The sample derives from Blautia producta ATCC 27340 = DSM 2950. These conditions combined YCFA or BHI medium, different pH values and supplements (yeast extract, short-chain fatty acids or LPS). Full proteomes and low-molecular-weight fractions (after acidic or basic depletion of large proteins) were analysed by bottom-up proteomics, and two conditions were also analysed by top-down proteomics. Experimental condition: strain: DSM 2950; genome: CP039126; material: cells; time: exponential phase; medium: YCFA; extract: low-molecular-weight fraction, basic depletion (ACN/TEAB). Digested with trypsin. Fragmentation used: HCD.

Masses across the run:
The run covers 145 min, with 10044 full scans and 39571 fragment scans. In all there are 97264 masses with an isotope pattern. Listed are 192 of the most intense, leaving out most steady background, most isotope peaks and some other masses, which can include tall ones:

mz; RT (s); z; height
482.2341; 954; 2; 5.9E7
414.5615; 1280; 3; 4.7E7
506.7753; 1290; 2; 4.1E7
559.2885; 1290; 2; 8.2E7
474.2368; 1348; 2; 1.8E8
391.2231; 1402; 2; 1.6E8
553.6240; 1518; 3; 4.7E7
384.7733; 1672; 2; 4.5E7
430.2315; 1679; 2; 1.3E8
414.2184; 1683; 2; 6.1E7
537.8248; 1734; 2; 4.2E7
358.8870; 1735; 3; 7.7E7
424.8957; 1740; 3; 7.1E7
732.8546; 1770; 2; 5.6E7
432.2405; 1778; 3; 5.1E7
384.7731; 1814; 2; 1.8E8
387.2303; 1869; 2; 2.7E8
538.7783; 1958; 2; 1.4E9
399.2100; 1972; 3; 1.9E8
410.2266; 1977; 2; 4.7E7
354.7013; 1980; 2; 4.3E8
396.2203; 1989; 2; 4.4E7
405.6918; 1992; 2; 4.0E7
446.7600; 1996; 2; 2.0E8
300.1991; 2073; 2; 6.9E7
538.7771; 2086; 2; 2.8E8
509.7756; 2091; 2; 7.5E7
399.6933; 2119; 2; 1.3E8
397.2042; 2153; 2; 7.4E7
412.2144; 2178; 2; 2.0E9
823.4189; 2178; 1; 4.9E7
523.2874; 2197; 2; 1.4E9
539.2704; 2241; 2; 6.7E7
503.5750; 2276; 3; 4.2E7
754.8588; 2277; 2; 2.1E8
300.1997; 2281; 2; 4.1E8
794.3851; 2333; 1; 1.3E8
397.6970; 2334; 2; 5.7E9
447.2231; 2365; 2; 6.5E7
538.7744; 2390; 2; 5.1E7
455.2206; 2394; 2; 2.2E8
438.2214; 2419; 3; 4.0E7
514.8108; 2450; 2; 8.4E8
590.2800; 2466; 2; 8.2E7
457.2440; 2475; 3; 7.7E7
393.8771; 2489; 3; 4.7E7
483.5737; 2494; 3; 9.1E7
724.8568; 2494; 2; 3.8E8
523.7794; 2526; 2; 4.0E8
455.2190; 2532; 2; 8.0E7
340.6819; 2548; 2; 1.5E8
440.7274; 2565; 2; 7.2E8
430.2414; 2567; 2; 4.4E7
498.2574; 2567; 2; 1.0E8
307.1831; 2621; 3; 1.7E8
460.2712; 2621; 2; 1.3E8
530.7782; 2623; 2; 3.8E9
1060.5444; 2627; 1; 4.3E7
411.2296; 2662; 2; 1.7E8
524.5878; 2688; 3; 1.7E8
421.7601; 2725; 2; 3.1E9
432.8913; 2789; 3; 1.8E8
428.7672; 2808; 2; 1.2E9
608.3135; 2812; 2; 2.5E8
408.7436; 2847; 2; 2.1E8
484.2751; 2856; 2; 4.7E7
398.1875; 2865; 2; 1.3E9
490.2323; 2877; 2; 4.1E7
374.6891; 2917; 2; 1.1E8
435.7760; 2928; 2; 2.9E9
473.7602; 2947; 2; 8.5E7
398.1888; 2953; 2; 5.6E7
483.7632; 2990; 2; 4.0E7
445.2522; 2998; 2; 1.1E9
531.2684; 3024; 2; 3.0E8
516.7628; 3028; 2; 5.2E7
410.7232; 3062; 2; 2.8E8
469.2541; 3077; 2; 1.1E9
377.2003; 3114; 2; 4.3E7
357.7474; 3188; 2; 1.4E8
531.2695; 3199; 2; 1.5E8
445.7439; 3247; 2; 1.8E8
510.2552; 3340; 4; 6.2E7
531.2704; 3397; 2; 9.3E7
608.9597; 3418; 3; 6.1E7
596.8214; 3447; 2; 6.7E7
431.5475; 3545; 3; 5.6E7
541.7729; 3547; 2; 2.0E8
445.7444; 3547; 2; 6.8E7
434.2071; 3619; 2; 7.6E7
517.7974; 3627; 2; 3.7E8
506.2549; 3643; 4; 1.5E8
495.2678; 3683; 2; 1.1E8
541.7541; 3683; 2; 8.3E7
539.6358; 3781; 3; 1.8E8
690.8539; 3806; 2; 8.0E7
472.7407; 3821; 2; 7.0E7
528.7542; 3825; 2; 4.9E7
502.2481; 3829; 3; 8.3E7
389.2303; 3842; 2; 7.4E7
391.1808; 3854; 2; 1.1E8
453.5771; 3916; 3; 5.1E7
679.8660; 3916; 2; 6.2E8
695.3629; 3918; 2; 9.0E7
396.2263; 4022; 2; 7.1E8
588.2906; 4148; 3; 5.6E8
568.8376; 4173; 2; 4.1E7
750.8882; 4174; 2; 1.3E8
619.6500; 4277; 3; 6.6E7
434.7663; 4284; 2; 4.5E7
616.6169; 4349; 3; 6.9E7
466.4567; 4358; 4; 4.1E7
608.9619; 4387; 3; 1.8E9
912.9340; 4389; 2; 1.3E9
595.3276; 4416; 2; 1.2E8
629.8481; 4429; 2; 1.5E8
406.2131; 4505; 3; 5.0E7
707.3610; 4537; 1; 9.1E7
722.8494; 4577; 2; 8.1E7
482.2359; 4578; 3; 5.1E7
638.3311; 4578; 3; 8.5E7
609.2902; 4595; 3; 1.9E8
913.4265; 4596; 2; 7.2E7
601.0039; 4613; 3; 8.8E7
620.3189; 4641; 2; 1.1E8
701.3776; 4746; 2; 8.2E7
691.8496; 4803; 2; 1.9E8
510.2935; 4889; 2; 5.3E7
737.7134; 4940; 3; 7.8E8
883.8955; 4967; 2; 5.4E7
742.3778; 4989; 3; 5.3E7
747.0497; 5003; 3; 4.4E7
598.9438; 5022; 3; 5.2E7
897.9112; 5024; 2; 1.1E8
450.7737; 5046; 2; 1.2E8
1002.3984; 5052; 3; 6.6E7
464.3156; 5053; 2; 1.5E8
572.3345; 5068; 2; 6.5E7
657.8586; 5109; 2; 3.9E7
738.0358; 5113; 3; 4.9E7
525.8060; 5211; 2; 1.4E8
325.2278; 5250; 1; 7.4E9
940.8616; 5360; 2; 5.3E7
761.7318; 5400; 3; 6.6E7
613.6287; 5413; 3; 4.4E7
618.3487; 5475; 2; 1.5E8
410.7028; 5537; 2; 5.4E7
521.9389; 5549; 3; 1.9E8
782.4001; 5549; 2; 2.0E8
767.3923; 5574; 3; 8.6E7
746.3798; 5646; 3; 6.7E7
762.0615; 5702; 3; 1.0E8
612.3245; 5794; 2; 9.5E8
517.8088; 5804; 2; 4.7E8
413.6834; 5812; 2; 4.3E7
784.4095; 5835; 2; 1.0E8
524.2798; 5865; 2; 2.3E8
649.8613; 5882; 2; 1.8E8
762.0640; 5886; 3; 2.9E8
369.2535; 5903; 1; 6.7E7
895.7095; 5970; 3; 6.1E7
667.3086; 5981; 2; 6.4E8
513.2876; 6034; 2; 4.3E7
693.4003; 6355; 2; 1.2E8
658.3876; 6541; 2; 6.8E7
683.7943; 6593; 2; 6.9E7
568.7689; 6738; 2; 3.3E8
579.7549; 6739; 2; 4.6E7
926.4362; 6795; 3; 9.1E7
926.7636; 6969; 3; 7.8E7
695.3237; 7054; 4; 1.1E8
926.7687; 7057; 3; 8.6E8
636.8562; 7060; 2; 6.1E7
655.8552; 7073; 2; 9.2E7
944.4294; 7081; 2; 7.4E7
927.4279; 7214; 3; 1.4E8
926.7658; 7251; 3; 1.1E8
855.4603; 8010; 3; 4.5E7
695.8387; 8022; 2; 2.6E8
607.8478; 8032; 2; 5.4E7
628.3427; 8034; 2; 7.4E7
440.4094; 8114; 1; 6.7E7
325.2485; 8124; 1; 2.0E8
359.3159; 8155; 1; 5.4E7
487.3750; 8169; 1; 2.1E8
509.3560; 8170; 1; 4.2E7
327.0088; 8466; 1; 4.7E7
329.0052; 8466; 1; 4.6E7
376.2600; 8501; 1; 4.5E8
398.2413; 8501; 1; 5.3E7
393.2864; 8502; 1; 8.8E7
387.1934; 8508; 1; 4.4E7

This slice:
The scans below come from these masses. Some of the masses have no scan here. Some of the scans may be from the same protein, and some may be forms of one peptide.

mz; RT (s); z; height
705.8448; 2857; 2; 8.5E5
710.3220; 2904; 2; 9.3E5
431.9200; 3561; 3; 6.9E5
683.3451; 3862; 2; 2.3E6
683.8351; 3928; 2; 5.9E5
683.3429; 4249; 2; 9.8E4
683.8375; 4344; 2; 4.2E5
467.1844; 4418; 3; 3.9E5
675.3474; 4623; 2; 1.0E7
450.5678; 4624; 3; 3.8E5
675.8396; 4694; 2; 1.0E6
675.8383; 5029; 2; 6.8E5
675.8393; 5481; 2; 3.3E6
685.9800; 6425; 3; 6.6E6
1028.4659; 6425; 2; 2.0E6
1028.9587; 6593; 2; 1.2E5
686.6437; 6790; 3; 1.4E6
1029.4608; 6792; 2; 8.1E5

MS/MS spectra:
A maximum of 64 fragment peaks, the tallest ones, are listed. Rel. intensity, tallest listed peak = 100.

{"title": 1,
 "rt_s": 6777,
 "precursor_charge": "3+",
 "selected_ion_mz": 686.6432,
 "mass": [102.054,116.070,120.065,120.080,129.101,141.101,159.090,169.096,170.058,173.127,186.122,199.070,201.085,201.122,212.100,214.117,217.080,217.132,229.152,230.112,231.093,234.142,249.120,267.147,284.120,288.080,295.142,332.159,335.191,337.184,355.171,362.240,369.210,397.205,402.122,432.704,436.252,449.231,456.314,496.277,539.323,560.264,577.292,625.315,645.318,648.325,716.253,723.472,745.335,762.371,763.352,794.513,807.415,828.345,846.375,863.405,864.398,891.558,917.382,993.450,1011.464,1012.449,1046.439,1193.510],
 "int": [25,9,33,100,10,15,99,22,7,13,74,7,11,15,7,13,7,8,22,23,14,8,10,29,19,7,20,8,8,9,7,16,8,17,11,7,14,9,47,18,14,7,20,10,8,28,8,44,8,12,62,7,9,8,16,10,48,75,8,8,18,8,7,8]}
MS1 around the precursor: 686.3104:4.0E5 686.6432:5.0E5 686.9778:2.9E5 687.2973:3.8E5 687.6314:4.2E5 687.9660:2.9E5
Peak assignments: y2 +SK 234.142, y3 +T 335.191, y4 +N 449.231, y5 +Q 577.292, y6 +A 648.325, y7 +N(deam) 763.352, y8 +T 864.398, y8^2 432.704, y9 +F 1011.464, b3 +DGD 288.080, b4 +N 402.122, b9 917.382, b10 +E 1046.439, b11 +F 1193.510, y1-H2O 129.101, y3-H2O^2 159.090, y5-NH3 560.264, y7-H2O 745.335, y9-H2O 993.450, b7-NH3 716.253, b8-H2O 828.345, PFS internal 332.159, PFSLAE internal 645.318, immonium E 102.054, immonium F 120.080
Peptide matches:
- DGDNPFSLAEFTN(deam)AQNTSK with an M+1 precursor (0.90)
Source protein: WxL domain-containing protein (GXM18_15590, A0ABX6JDN2)

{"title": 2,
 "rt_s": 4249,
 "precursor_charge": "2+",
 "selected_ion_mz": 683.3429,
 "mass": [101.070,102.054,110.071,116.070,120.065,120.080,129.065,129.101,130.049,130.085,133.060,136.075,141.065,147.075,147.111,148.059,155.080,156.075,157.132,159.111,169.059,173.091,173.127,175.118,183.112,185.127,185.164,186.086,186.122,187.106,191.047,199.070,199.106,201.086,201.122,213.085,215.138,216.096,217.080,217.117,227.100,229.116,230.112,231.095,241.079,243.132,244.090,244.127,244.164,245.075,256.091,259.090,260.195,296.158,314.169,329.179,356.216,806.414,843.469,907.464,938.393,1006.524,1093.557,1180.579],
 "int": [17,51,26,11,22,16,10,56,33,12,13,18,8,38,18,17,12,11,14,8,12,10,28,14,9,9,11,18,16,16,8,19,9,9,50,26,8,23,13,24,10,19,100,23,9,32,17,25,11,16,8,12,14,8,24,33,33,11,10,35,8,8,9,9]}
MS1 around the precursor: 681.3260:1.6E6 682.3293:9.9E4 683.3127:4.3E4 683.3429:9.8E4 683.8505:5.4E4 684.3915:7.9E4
Peak assignments: y1 +K 147.111, y2 +L 260.195, y6 806.414, y7 +T 907.464, y8 +V 1006.524, y9 +S 1093.557, y10 +S 1180.579, b2 +AN 186.086, y1-H2O 129.101, y1-NH3 130.085, y7-CH4SO 843.469, b2-NH3 169.059, b3-NH3 256.091
Peptide matches:
- ANSSVTWNM(ox)VLK (0.90)
Source protein: WxL domain-containing protein (GXM18_15590, A0ABX6JDN2)

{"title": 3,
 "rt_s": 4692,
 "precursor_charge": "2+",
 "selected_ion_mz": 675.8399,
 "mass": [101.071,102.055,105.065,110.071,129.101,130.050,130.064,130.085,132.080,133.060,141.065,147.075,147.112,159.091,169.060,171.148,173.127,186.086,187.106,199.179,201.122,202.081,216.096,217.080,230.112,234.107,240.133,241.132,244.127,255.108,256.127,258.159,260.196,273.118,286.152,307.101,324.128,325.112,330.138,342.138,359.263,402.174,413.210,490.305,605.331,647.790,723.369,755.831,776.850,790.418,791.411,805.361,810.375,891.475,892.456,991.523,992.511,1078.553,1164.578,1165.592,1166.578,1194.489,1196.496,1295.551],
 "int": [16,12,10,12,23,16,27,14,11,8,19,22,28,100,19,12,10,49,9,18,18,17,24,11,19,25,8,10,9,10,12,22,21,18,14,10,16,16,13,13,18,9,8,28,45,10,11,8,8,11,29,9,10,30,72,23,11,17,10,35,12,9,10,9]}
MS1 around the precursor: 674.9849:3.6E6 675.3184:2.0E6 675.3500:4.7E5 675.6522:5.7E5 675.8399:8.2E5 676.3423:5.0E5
Compared with scan 2, the neutral mass is about 15.01 Da lighter. Recurring here: that scan's b2, y1 and y2. Moved by the same mass: that scan's y6 to 791.411, y7 to 892.456, y8 to 991.523, y9 to 1078.553, y10 to 1165.592.
Peak assignments: y1 +K 147.112, y2 +L 260.196, y3 +V 359.263, y4 +M 490.305, y5 +N(deam) 605.331, y6 +W 791.411, y7 +T 892.456, y8 +V 991.523, y9 +S 1078.553, y10 +S 1165.592, b2 +AN 186.086, b3 +S 273.118, y1-H2O 129.101, y1-NH3 130.085, b2-NH3 169.060, b3-H2O 255.108, b4-H2O 342.138, VT-CO internal 173.127, SV internal 187.106, VT internal 201.122, NS internal 202.081, immonium W 159.091
Peptide matches:
- ANSSVTWN(deam)MVLK (0.99)
Source protein: WxL domain-containing protein (GXM18_15590, A0ABX6JDN2)

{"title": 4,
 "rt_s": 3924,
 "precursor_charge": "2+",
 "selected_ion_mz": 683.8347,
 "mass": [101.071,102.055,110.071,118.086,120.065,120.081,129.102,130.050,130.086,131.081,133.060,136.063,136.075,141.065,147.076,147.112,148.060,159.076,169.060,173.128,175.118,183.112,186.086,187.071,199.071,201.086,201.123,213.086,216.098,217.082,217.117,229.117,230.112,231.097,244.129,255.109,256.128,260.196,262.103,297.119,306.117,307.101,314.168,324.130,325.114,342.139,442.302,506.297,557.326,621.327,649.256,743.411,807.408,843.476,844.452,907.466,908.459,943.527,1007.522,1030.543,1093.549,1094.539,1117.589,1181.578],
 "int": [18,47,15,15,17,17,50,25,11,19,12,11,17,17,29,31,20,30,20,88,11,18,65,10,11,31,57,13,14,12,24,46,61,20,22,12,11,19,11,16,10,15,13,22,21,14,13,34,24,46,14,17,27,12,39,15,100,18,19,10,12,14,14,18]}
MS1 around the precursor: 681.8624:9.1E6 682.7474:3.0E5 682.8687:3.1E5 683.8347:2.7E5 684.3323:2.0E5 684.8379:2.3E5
Relative to scan 2, the neutral mass is about 0.98 Da heavier. Recurring here: scan 2's b2, y1 and y2. Shifted by that mass: that scan's y6 to 807.408, y7 to 908.459, y8 to 1007.522, y9 to 1094.539, y10 to 1181.578.
Peak assignments: y1 +K 147.112, y2 +L 260.196, y4 +M(ox)V 506.297, y5 +N(deam) 621.327, y6 +W 807.408, y7 +T 908.459, y8 +V 1007.522, y9 +S 1094.539, y10 +S 1181.578, b2 +AN 186.086, y1-H2O 129.102, y1-NH3 130.086, y4-CH4SO 442.302, y5-CH4SO 557.326, y6-CH4SO 743.411, y7-CH4SO 844.452, y8-CH4SO 943.527, y10-CH4SO 1117.589, b2-NH3 169.060, b3-H2O 255.109, b4-H2O 342.139
Peptide matches:
- ANSSVTWN(deam)M(ox)VLK (0.99)
Source protein: WxL domain-containing protein (GXM18_15590, A0ABX6JDN2)

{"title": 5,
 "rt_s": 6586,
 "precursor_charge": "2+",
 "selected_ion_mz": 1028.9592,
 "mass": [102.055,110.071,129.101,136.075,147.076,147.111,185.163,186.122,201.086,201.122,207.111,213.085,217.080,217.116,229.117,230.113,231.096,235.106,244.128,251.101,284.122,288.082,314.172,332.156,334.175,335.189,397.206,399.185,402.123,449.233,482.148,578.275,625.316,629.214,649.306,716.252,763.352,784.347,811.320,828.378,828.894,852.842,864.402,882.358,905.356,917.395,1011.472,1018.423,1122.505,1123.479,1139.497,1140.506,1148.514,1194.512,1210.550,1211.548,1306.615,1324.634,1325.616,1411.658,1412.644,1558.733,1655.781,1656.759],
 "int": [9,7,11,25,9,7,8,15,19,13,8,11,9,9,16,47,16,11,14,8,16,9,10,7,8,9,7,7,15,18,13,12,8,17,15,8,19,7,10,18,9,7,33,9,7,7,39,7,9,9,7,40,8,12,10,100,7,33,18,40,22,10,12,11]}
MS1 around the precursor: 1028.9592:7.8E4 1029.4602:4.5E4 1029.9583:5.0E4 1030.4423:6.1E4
Peak assignments: y1 +K 147.111, y3 +TS 335.189, y4 +N 449.233, y5 +Q(deam) 578.275, y6 +A 649.306, y7 +N 763.352, y8 +T 864.402, y9 +F 1011.472, y10 +E 1140.506, y11 +A 1211.548, y12 +L 1324.634, y13 +S 1411.658, y14 +F 1558.733, y15 +P 1655.781, b3 +DGD 288.082, b4 +N 402.123, b9 917.395, y1-H2O 129.101, y2-NH3 217.116, y10-H2O 1122.505, y10-NH3 1123.479, y11-NH3 1194.512, y12-H2O 1306.615, b5-NH3 482.148, b6-NH3 629.214, b7-NH3 716.252, AE internal 201.086, SL internal 201.122, FS-CO internal 207.111, FS internal 235.106, LAE internal 314.172, PFS internal 332.156, immonium E 102.055
Peptide matches:
- DGDNPFSLAEFTNAQ(deam)NTSK (0.95)
Source protein: WxL domain-containing protein (GXM18_15590, A0ABX6JDN2)

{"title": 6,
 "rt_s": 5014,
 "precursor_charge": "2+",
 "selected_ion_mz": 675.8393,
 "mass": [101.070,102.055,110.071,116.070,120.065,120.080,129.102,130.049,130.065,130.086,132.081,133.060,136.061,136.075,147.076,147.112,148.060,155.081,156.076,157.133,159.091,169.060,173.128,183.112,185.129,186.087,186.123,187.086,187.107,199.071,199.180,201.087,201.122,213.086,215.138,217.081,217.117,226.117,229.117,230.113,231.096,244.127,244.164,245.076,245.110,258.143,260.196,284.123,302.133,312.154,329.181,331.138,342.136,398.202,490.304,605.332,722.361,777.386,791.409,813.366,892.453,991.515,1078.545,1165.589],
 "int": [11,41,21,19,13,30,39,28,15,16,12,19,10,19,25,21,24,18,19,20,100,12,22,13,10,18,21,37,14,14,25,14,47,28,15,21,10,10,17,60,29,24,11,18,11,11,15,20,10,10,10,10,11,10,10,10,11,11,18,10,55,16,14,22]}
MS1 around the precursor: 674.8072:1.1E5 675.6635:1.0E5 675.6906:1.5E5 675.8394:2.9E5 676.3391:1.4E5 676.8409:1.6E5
The same precursor as scan 3, but 5 min later. The peaks in common include scan 3's b2, y1, y2, y4, y5, y6, y7 and y10.
Peak assignments: y1 +K 147.112, y2 +L 260.196, y4 +MV 490.304, y5 +N(deam) 605.332, y6 +W 791.409, y7 +T 892.453, y10 +SSV 1165.589, b2 +AN 186.087, y1-H2O 129.102, y1-NH3 130.086, b2-NH3 169.060, b4-H2O 342.136, immonium W 159.091
Peptide matches:
- ANSSVTWN(deam)MVLK (0.99)
Source protein: WxL domain-containing protein (GXM18_15590, A0ABX6JDN2)

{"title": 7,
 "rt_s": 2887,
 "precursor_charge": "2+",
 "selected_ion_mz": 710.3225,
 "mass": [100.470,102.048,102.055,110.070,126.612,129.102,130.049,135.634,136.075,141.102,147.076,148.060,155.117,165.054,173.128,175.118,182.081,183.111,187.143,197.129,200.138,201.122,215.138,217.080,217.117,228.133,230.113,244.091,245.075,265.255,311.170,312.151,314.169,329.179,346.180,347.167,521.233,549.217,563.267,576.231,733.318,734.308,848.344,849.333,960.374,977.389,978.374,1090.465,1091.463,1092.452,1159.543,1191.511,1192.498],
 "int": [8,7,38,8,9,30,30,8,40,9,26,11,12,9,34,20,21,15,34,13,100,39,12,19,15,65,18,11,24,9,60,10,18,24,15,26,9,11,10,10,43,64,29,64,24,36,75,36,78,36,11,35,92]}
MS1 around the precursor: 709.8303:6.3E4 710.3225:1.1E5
Peak assignments: y1 +R 175.118, y3 +GN(deam) 347.167, y5 +ND 576.231, y7 +GT 734.308, y8 +D 849.333, y9 +E 978.374, y10 +L 1091.463, y11 +T 1192.498, b2 +NL 228.133, b3 +T 329.179, y9-H2O 960.374, b3-H2O 311.170, b3-NH3 312.151, a2 200.138, LT-CO internal 187.143, LT-H2O internal 197.129, LT internal 215.138, ED-CO internal 217.080, ED internal 245.075, immonium E 102.055
Peptide matches:
- NLTLEDGTNDGN(deam)R (0.60)
- NLTLEDGTN(deam)DGNR (0.30)
Source protein: WxL domain-containing protein (GXM18_15590, A0ABX6JDN2)

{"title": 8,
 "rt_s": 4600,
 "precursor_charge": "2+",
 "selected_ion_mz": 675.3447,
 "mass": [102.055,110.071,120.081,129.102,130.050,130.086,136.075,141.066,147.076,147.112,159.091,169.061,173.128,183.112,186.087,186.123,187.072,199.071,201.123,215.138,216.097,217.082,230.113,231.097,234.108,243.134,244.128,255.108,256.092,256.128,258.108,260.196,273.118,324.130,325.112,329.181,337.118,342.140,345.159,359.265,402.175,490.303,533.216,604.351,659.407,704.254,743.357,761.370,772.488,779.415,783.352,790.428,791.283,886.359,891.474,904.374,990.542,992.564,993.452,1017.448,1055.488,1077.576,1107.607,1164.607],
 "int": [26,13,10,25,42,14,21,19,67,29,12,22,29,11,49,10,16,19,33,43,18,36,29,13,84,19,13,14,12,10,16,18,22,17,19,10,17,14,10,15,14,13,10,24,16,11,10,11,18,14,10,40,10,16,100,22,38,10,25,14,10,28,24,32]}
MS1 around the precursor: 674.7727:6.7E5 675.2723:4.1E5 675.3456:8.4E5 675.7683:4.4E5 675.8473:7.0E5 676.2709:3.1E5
Relative to scan 6, this peptide measures about 0.99 Da lighter. Recurring here: scan 6's b2, y1, y2 and y4. Moved by the same mass: scan 6's y5 to 604.351, y6 to 790.428, y7 to 891.474, y10 to 1164.607.
Peak assignments: y1 +K 147.112, y2 +L 260.196, y3 +V 359.265, y4 +M 490.303, y5 +N 604.351, y6 +W 790.428, y7 +T 891.474, y8 +V 990.542, y9 +S 1077.576, y10 +S 1164.607, b2 +AN 186.087, b3 +S 273.118, y1-H2O 129.102, y1-NH3 130.086, b2-NH3 169.061, b3-H2O 255.108, b3-NH3 256.092, b4-H2O 342.140, NMV internal 345.159, TWN internal 402.175, TWNM internal 533.216, immonium W 159.091
Peptide matches:
- ANSSVTWNMVLK (0.99)
Source protein: WxL domain-containing protein (GXM18_15590, A0ABX6JDN2)

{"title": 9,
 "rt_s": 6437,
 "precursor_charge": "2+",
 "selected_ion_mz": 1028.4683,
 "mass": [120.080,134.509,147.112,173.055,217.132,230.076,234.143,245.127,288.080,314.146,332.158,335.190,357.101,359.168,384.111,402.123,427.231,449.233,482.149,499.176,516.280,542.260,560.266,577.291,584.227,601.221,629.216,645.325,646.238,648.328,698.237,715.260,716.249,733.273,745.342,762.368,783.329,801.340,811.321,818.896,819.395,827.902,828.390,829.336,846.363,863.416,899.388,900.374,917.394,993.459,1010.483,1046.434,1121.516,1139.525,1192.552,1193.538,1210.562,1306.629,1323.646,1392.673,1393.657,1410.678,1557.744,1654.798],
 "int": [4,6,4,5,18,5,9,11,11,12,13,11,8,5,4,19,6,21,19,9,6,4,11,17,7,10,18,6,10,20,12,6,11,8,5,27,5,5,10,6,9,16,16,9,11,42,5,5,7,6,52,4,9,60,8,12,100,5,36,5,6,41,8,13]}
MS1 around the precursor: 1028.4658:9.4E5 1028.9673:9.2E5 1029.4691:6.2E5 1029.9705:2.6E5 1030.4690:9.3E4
Against scan 5, the neutral mass is about 0.98 Da lighter. Recurring here: scan 5's b3, b4, b9, y1, y3 and y4. Moved by the same mass: scan 5's y5 to 577.291, y6 to 648.328, y7 to 762.368, y8 to 863.416, y9 to 1010.483.
Peak assignments: y1 +K 147.112, y2 +S 234.143, y3 +T 335.190, y4 +N 449.233, y5 +Q 577.291, y6 +A 648.328, y7 +N 762.368, y8 +T 863.416, y9 +F 1010.483, y10 +E 1139.525, y11 +A 1210.562, y12 +L 1323.646, y13 +S 1410.678, y14 +F 1557.744, y15 +P 1654.798, y15^2 827.902, b2 +DG 173.055, b3 +D 288.080, b4 +N 402.123, b5 +P 499.176, b6 +F 646.238, b7 +S 733.273, b8 +L 846.363, b9 +A 917.394, b10 +E 1046.434, y5-NH3 560.266, y7-NH3 745.342, y9-NH3 993.459, y10-H2O 1121.516, y11-H2O 1192.552, y11-NH3 1193.538, y12-NH3 1306.629, y13-H2O 1392.673, y13-NH3 1393.657, y15-H2O^2 818.896, y15-NH3^2 819.395, b4-H2O 384.111, b5-NH3 482.149, b6-NH3 629.216, b7-H2O 715.260, b7-NH3 716.249, b8-NH3 829.336, b9-H2O 899.388, b9-NH3 900.374, PF-CO internal 217.132, DN internal 230.076, PF internal 245.127, NAQ internal 314.146, PFS internal 332.158, NPF internal 359.168, PFSLA internal 516.280, PFSLAE internal 645.325, immonium F 120.080
Peptide matches:
- DGDNPFSLAEFTNAQNTSK (0.99)
Source protein: WxL domain-containing protein (GXM18_15590, A0ABX6JDN2)

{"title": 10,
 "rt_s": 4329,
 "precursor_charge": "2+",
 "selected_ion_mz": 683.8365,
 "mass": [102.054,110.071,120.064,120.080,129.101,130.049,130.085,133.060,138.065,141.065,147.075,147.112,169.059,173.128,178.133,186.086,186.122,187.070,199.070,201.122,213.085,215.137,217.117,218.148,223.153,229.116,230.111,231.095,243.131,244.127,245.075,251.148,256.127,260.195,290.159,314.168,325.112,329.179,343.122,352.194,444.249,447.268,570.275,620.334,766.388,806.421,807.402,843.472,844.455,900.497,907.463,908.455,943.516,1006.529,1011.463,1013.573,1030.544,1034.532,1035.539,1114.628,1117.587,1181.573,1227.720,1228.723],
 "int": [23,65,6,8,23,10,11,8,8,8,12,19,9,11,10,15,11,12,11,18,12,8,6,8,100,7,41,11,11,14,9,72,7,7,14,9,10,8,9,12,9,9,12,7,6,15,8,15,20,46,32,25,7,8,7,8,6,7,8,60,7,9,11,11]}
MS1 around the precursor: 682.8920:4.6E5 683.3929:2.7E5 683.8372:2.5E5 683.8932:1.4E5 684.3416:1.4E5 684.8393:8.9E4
Peak assignments: y1 +K 147.112, y2 +L 260.195, y5 +NM(ox)V 620.334, y6 +W 806.421, y7 +T 907.463, y8 +V 1006.529, b2 +AN(deam) 187.070, y1-H2O 129.101, y1-NH3 130.085, b2-H2O 169.059, b4-H2O 343.122
Peptide matches:
- AN(deam)SSVTWNM(ox)VLK (0.40)
- something else (0.60)
Source protein: WxL domain-containing protein (GXM18_15590, A0ABX6JDN2), if the peptide is right

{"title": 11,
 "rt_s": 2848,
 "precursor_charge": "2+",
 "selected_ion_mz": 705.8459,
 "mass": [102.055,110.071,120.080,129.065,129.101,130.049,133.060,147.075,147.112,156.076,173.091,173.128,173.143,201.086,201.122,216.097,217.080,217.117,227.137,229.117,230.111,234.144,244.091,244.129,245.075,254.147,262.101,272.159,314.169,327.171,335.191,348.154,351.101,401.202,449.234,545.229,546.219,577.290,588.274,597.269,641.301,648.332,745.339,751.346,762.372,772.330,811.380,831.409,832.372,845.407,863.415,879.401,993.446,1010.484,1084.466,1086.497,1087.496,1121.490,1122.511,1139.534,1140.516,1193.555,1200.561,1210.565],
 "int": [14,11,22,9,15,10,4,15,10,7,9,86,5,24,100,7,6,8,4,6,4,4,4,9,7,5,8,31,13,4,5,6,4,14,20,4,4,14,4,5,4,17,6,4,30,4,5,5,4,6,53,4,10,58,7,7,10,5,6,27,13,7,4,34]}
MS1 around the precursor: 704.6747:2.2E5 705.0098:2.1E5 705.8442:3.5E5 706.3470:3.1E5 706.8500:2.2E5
Compared with scan 9, the neutral mass is about 645.24 Da lighter. The peaks in common include that scan's y4, y5, y6, y7, y8, y9, y10 and y11. Shifted by that mass: that scan's b8 to 201.122 (b2 here).
Peak assignments: y1 +K 147.112, y2 +S 234.144, y3 +T 335.191, y4 +N 449.234, y5 +Q 577.290, y6 +A 648.332, y7 +N 762.372, y8 +T 863.415, y9 +F 1010.484, y10 +E 1139.534, y11 +A 1210.565, b2 +SL 201.122, b3 +A 272.159, b4 +E 401.202, y1-H2O 129.101, y2-NH3 217.117, y8-H2O 845.407, y10-NH3 1122.511, y11-NH3^2 597.269, b3-H2O 254.147, a2 173.128, AE-CO internal 173.091, AE internal 201.086, TN internal 216.097, LAE internal 314.169, AEF internal 348.154, immonium E 102.055, immonium F 120.080
Peptide matches:
- SLAEFTNAQNTSK (0.99)
Source protein: WxL domain-containing protein (GXM18_15590, A0ABX6JDN2)

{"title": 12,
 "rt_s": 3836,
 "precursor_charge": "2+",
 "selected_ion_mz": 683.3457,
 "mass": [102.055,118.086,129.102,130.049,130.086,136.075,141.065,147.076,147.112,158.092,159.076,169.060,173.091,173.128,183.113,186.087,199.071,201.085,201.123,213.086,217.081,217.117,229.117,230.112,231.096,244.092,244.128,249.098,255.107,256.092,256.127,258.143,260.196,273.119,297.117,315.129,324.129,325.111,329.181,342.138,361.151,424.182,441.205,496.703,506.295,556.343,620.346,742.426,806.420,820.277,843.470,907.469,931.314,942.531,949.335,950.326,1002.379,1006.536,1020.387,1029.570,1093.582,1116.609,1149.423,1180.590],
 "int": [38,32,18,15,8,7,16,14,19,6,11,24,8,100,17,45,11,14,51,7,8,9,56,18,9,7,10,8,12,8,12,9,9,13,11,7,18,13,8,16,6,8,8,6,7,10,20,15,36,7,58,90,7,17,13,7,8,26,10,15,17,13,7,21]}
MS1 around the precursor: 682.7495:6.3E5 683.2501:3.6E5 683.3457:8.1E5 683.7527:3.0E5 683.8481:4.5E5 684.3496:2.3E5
The same precursor as scan 2, but 7 min earlier. Recurring here: scan 2's b2, y1, y2, y6, y7, y8 and y10.
Peak assignments: y1 +K 147.112, y2 +L 260.196, y4 +M(ox)V 506.295, y5 +N 620.346, y6 +W 806.420, y7 +T 907.469, y8 +V 1006.536, y10 +SS 1180.590, b2 +AN 186.087, b3 +S 273.119, y1-H2O 129.102, y1-NH3 130.086, y5-CH4SO 556.343, y6-CH4SO 742.426, y7-CH4SO 843.470, y9-CH4SO 1029.570, b2-NH3 169.060, b3-H2O 255.107, b3-NH3 256.092, b4-H2O 342.138, b5-H2O 441.205, a2 158.092, NM(ox)V internal 361.151
Peptide matches:
- ANSSVTWNM(ox)VLK (0.99)
Source protein: WxL domain-containing protein (GXM18_15590, A0ABX6JDN2)

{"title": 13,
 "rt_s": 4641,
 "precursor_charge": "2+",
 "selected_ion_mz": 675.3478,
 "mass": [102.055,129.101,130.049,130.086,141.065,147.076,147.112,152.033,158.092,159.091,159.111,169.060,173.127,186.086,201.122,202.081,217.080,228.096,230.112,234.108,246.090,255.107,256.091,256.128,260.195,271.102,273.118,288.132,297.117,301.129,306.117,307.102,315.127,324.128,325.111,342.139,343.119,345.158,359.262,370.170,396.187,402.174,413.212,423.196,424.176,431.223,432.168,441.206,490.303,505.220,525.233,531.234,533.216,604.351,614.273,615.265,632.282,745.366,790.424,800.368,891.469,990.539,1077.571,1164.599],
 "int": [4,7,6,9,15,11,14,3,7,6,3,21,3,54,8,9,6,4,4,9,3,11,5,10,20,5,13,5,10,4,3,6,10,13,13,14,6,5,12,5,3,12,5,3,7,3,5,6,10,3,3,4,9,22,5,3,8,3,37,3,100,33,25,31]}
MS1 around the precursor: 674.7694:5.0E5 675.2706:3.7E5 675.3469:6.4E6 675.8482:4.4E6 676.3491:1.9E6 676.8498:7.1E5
Same precursor as scan 8. Shared peaks include that scan's y3, y4, y5, y6, y7, y8, y9 and y10.
Peak assignments: y1 +K 147.112, y2 +L 260.195, y3 +V 359.262, y4 +M 490.303, y5 +N 604.351, y6 +W 790.424, y7 +T 891.469, y8 +V 990.539, y9 +S 1077.571, y10 +S 1164.599, b2 +AN 186.086, b3 +S 273.118, y1-H2O 129.101, y1-NH3 130.086, b2-NH3 169.060, b3-H2O 255.107, b3-NH3 256.091, b4-H2O 342.139, b4-NH3 343.119, b5-H2O 441.206, a2 158.092, VT-CO internal 173.127, VT internal 201.122, NS internal 202.081, NM internal 246.090, TW internal 288.132, WN internal 301.129, NMV internal 345.158, TWN internal 402.174, WNM internal 432.168, WNMV internal 531.234, TWNM internal 533.216, immonium W 159.091
Peptide matches:
- ANSSVTWNMVLK (0.99)
Source protein: WxL domain-containing protein (GXM18_15590, A0ABX6JDN2)

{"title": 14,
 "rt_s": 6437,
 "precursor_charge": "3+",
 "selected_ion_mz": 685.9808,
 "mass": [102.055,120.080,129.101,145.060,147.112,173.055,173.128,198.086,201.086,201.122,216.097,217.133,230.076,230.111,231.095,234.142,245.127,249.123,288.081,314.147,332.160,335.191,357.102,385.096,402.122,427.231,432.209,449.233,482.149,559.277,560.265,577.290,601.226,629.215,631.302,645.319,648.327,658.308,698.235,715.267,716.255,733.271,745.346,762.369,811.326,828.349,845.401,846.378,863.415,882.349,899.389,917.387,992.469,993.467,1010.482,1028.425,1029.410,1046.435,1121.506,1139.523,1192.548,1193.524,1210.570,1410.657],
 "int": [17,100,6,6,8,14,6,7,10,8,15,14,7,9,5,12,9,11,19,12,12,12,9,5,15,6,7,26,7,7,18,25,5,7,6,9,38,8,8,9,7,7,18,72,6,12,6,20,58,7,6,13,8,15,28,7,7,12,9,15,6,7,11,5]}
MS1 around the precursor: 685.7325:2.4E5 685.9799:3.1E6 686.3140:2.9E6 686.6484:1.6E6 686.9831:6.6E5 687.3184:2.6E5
Same neutral mass as scan 9, at another charge and at about the same time. Recurring here: that scan's y5, y6, y7, y8, y9, y10, y11 and y13.
Peak assignments: y1 +K 147.112, y2 +S 234.142, y3 +T 335.191, y4 +N 449.233, y5 +Q 577.290, y6 +A 648.327, y7 +N 762.369, y8 +T 863.415, y8^2 432.209, y9 +F 1010.482, y10 +E 1139.523, y11 +A 1210.570, y13 +SL 1410.657, b2 +DG 173.055, b3 +D 288.081, b4 +N 402.122, b7 +PFS 733.271, b9 +LA 917.387, b10 +E 1046.435, y1-H2O 129.101, y5-H2O 559.277, y5-NH3 560.265, y6-NH3 631.302, y7-NH3 745.346, y8-H2O 845.401, y8-NH3 846.378, y9-H2O 992.469, y9-NH3 993.467, y10-H2O 1121.506, y11-H2O 1192.548, b4-NH3 385.096, b5-NH3 482.149, b6-NH3 629.215, b7-H2O 715.267, b7-NH3 716.255, b8-H2O 828.349, b9-H2O 899.389, b10-H2O 1028.425, b10-NH3 1029.410, a2 145.060, SL-CO internal 173.128, TN-H2O internal 198.086, AE internal 201.086, SL internal 201.122, TN internal 216.097, PF-CO internal 217.133, DN internal 230.076, PF internal 245.127, FT internal 249.123, NAQ internal 314.147, PFS internal 332.160, PFSLAE internal 645.319, immonium E 102.055, immonium F 120.080
Peptide matches:
- DGDNPFSLAEFTNAQNTSK (0.99)
Source protein: WxL domain-containing protein (GXM18_15590, A0ABX6JDN2)

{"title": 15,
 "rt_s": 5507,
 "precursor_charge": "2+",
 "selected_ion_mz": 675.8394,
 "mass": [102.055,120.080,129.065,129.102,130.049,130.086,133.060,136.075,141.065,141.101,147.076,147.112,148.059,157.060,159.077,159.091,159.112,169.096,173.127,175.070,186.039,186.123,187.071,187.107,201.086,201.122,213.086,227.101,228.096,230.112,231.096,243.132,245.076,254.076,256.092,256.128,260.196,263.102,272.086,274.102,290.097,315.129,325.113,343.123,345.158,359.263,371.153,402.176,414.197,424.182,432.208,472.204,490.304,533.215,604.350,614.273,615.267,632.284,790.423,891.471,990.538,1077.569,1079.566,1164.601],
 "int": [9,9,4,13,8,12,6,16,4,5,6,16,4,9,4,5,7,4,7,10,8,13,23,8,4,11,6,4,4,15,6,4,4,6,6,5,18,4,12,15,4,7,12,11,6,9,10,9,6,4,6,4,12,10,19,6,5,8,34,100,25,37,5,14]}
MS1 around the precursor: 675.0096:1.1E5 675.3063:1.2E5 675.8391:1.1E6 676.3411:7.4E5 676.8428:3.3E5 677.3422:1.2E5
Same precursor as scan 6, but 8 min later. A modification may sit on another residue here, which would move the fragments between the two sites. The peaks in common include scan 6's y1, y2 and y4.
Peak assignments: y1 +K 147.112, y2 +L 260.196, y3 +V 359.263, y4 +M 490.304, y5 +N 604.350, y6 +W 790.423, y7 +T 891.471, y8 +V 990.538, y9 +S 1077.569, y10 +S 1164.601, b2 +AN(deam) 187.071, b3 +S 274.102, y1-H2O 129.102, y1-NH3 130.086, b3-H2O 256.092, b4-H2O 343.123, a2 159.077, SS-CO internal 147.076, SS-H2O internal 157.060, SV-CO internal 159.112, SV-H2O internal 169.096, VT-CO internal 173.127, SS internal 175.070, SV internal 187.107, VT internal 201.122, N(deam)SS-H2O internal 272.086, N(deam)SS internal 290.097, NMV internal 345.158, TWN internal 402.176, TWNM internal 533.215, immonium W 159.091
Peptide matches:
- AN(deam)SSVTWNMVLK (0.95)
Source protein: WxL domain-containing protein (GXM18_15590, A0ABX6JDN2)

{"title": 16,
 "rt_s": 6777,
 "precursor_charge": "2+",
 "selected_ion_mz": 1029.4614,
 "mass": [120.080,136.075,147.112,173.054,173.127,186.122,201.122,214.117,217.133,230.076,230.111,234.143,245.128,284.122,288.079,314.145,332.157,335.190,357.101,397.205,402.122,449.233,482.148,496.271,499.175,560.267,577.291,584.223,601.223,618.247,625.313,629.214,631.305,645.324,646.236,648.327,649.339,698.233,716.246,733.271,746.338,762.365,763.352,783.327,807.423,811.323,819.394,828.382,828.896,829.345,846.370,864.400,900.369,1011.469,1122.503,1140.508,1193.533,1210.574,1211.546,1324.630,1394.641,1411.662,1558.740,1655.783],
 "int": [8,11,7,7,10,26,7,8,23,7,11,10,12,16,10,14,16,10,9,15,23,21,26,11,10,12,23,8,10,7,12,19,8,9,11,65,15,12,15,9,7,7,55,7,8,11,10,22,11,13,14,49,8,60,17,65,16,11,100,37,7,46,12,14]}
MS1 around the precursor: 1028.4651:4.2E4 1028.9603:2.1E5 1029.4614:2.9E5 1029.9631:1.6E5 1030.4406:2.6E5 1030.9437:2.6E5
Peak assignments: y1 +K 147.112, y2 +S 234.143, y3 +T 335.190, y4 +N 449.233, y5 +Q 577.291, y6 +A 648.327, y7 +N(deam) 763.352, y8 +T 864.400, y9 +F 1011.469, y10 +E 1140.508, y11 +A 1211.546, y12 +L 1324.630, y13 +S 1411.662, y14 +F 1558.740, y15 +P 1655.783, b2 +DG 173.054, b3 +D 288.079, b4 +N 402.122, b5 +P 499.175, b6 +F 646.236, b7 +S 733.271, y5-NH3 560.267, y6-NH3 631.305, y10-H2O 1122.503, y11-H2O 1193.533, y13-NH3 1394.641, y15-H2O^2 819.394, b5-NH3 482.148, b6-NH3 629.214, b7-NH3 716.246, b9-NH3 900.369, a6 618.247, SL-CO internal 173.127, SL internal 201.122, PF-CO internal 217.133, DN internal 230.076, PF internal 245.128, AQN internal 314.145, PFS internal 332.157, PFSLAE internal 645.324, immonium F 120.080
Peptide matches:
- DGDNPFSLAEFTN(deam)AQNTSK with an M+1 precursor (0.90)
Source protein: WxL domain-containing protein (GXM18_15590, A0ABX6JDN2)

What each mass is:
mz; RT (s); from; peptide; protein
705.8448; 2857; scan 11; SLAEFTNAQNTSK; WxL domain-containing protein (A0ABX6JDN2)
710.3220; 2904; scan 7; NLTLEDGTNDGN(deam)R (site uncertain); WxL domain-containing protein (A0ABX6JDN2)
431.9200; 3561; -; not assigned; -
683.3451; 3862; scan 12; ANSSVTWNM(ox)VLK; WxL domain-containing protein (A0ABX6JDN2)
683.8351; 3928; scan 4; ANSSVTWN(deam)M(ox)VLK; WxL domain-containing protein (A0ABX6JDN2)
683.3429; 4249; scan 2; ANSSVTWNM(ox)VLK; WxL domain-containing protein (A0ABX6JDN2)
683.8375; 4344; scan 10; AN(deam)SSVTWNM(ox)VLK (only a guess); WxL domain-containing protein (A0ABX6JDN2), if the peptide is right
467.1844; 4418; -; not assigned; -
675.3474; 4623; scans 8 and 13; ANSSVTWNMVLK; WxL domain-containing protein (A0ABX6JDN2)
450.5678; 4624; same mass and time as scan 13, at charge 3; ANSSVTWNMVLK; WxL domain-containing protein (A0ABX6JDN2)
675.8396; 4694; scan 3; ANSSVTWN(deam)MVLK; WxL domain-containing protein (A0ABX6JDN2)
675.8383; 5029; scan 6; ANSSVTWN(deam)MVLK; WxL domain-containing protein (A0ABX6JDN2)
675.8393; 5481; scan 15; AN(deam)SSVTWNMVLK; WxL domain-containing protein (A0ABX6JDN2)
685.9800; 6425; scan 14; DGDNPFSLAEFTNAQNTSK; WxL domain-containing protein (A0ABX6JDN2)
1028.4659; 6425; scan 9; DGDNPFSLAEFTNAQNTSK; WxL domain-containing protein (A0ABX6JDN2)
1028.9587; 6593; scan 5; DGDNPFSLAEFTNAQ(deam)NTSK; WxL domain-containing protein (A0ABX6JDN2)
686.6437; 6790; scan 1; DGDNPFSLAEFTN(deam)AQNTSK with an M+1 precursor; WxL domain-containing protein (A0ABX6JDN2)
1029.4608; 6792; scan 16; DGDNPFSLAEFTN(deam)AQNTSK with an M+1 precursor; WxL domain-containing protein (A0ABX6JDN2)

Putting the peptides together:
- Scans 1, 2, 3, 4, 5, 6, 7, 8, 9, 11, 12, 13, 14, 15 and 16: 4 peptides of WxL domain-containing protein (GXM18_15590, A0ABX6JDN2). These scans cover residues 101-144 of its 166 residues. Scan 10 may belong here too.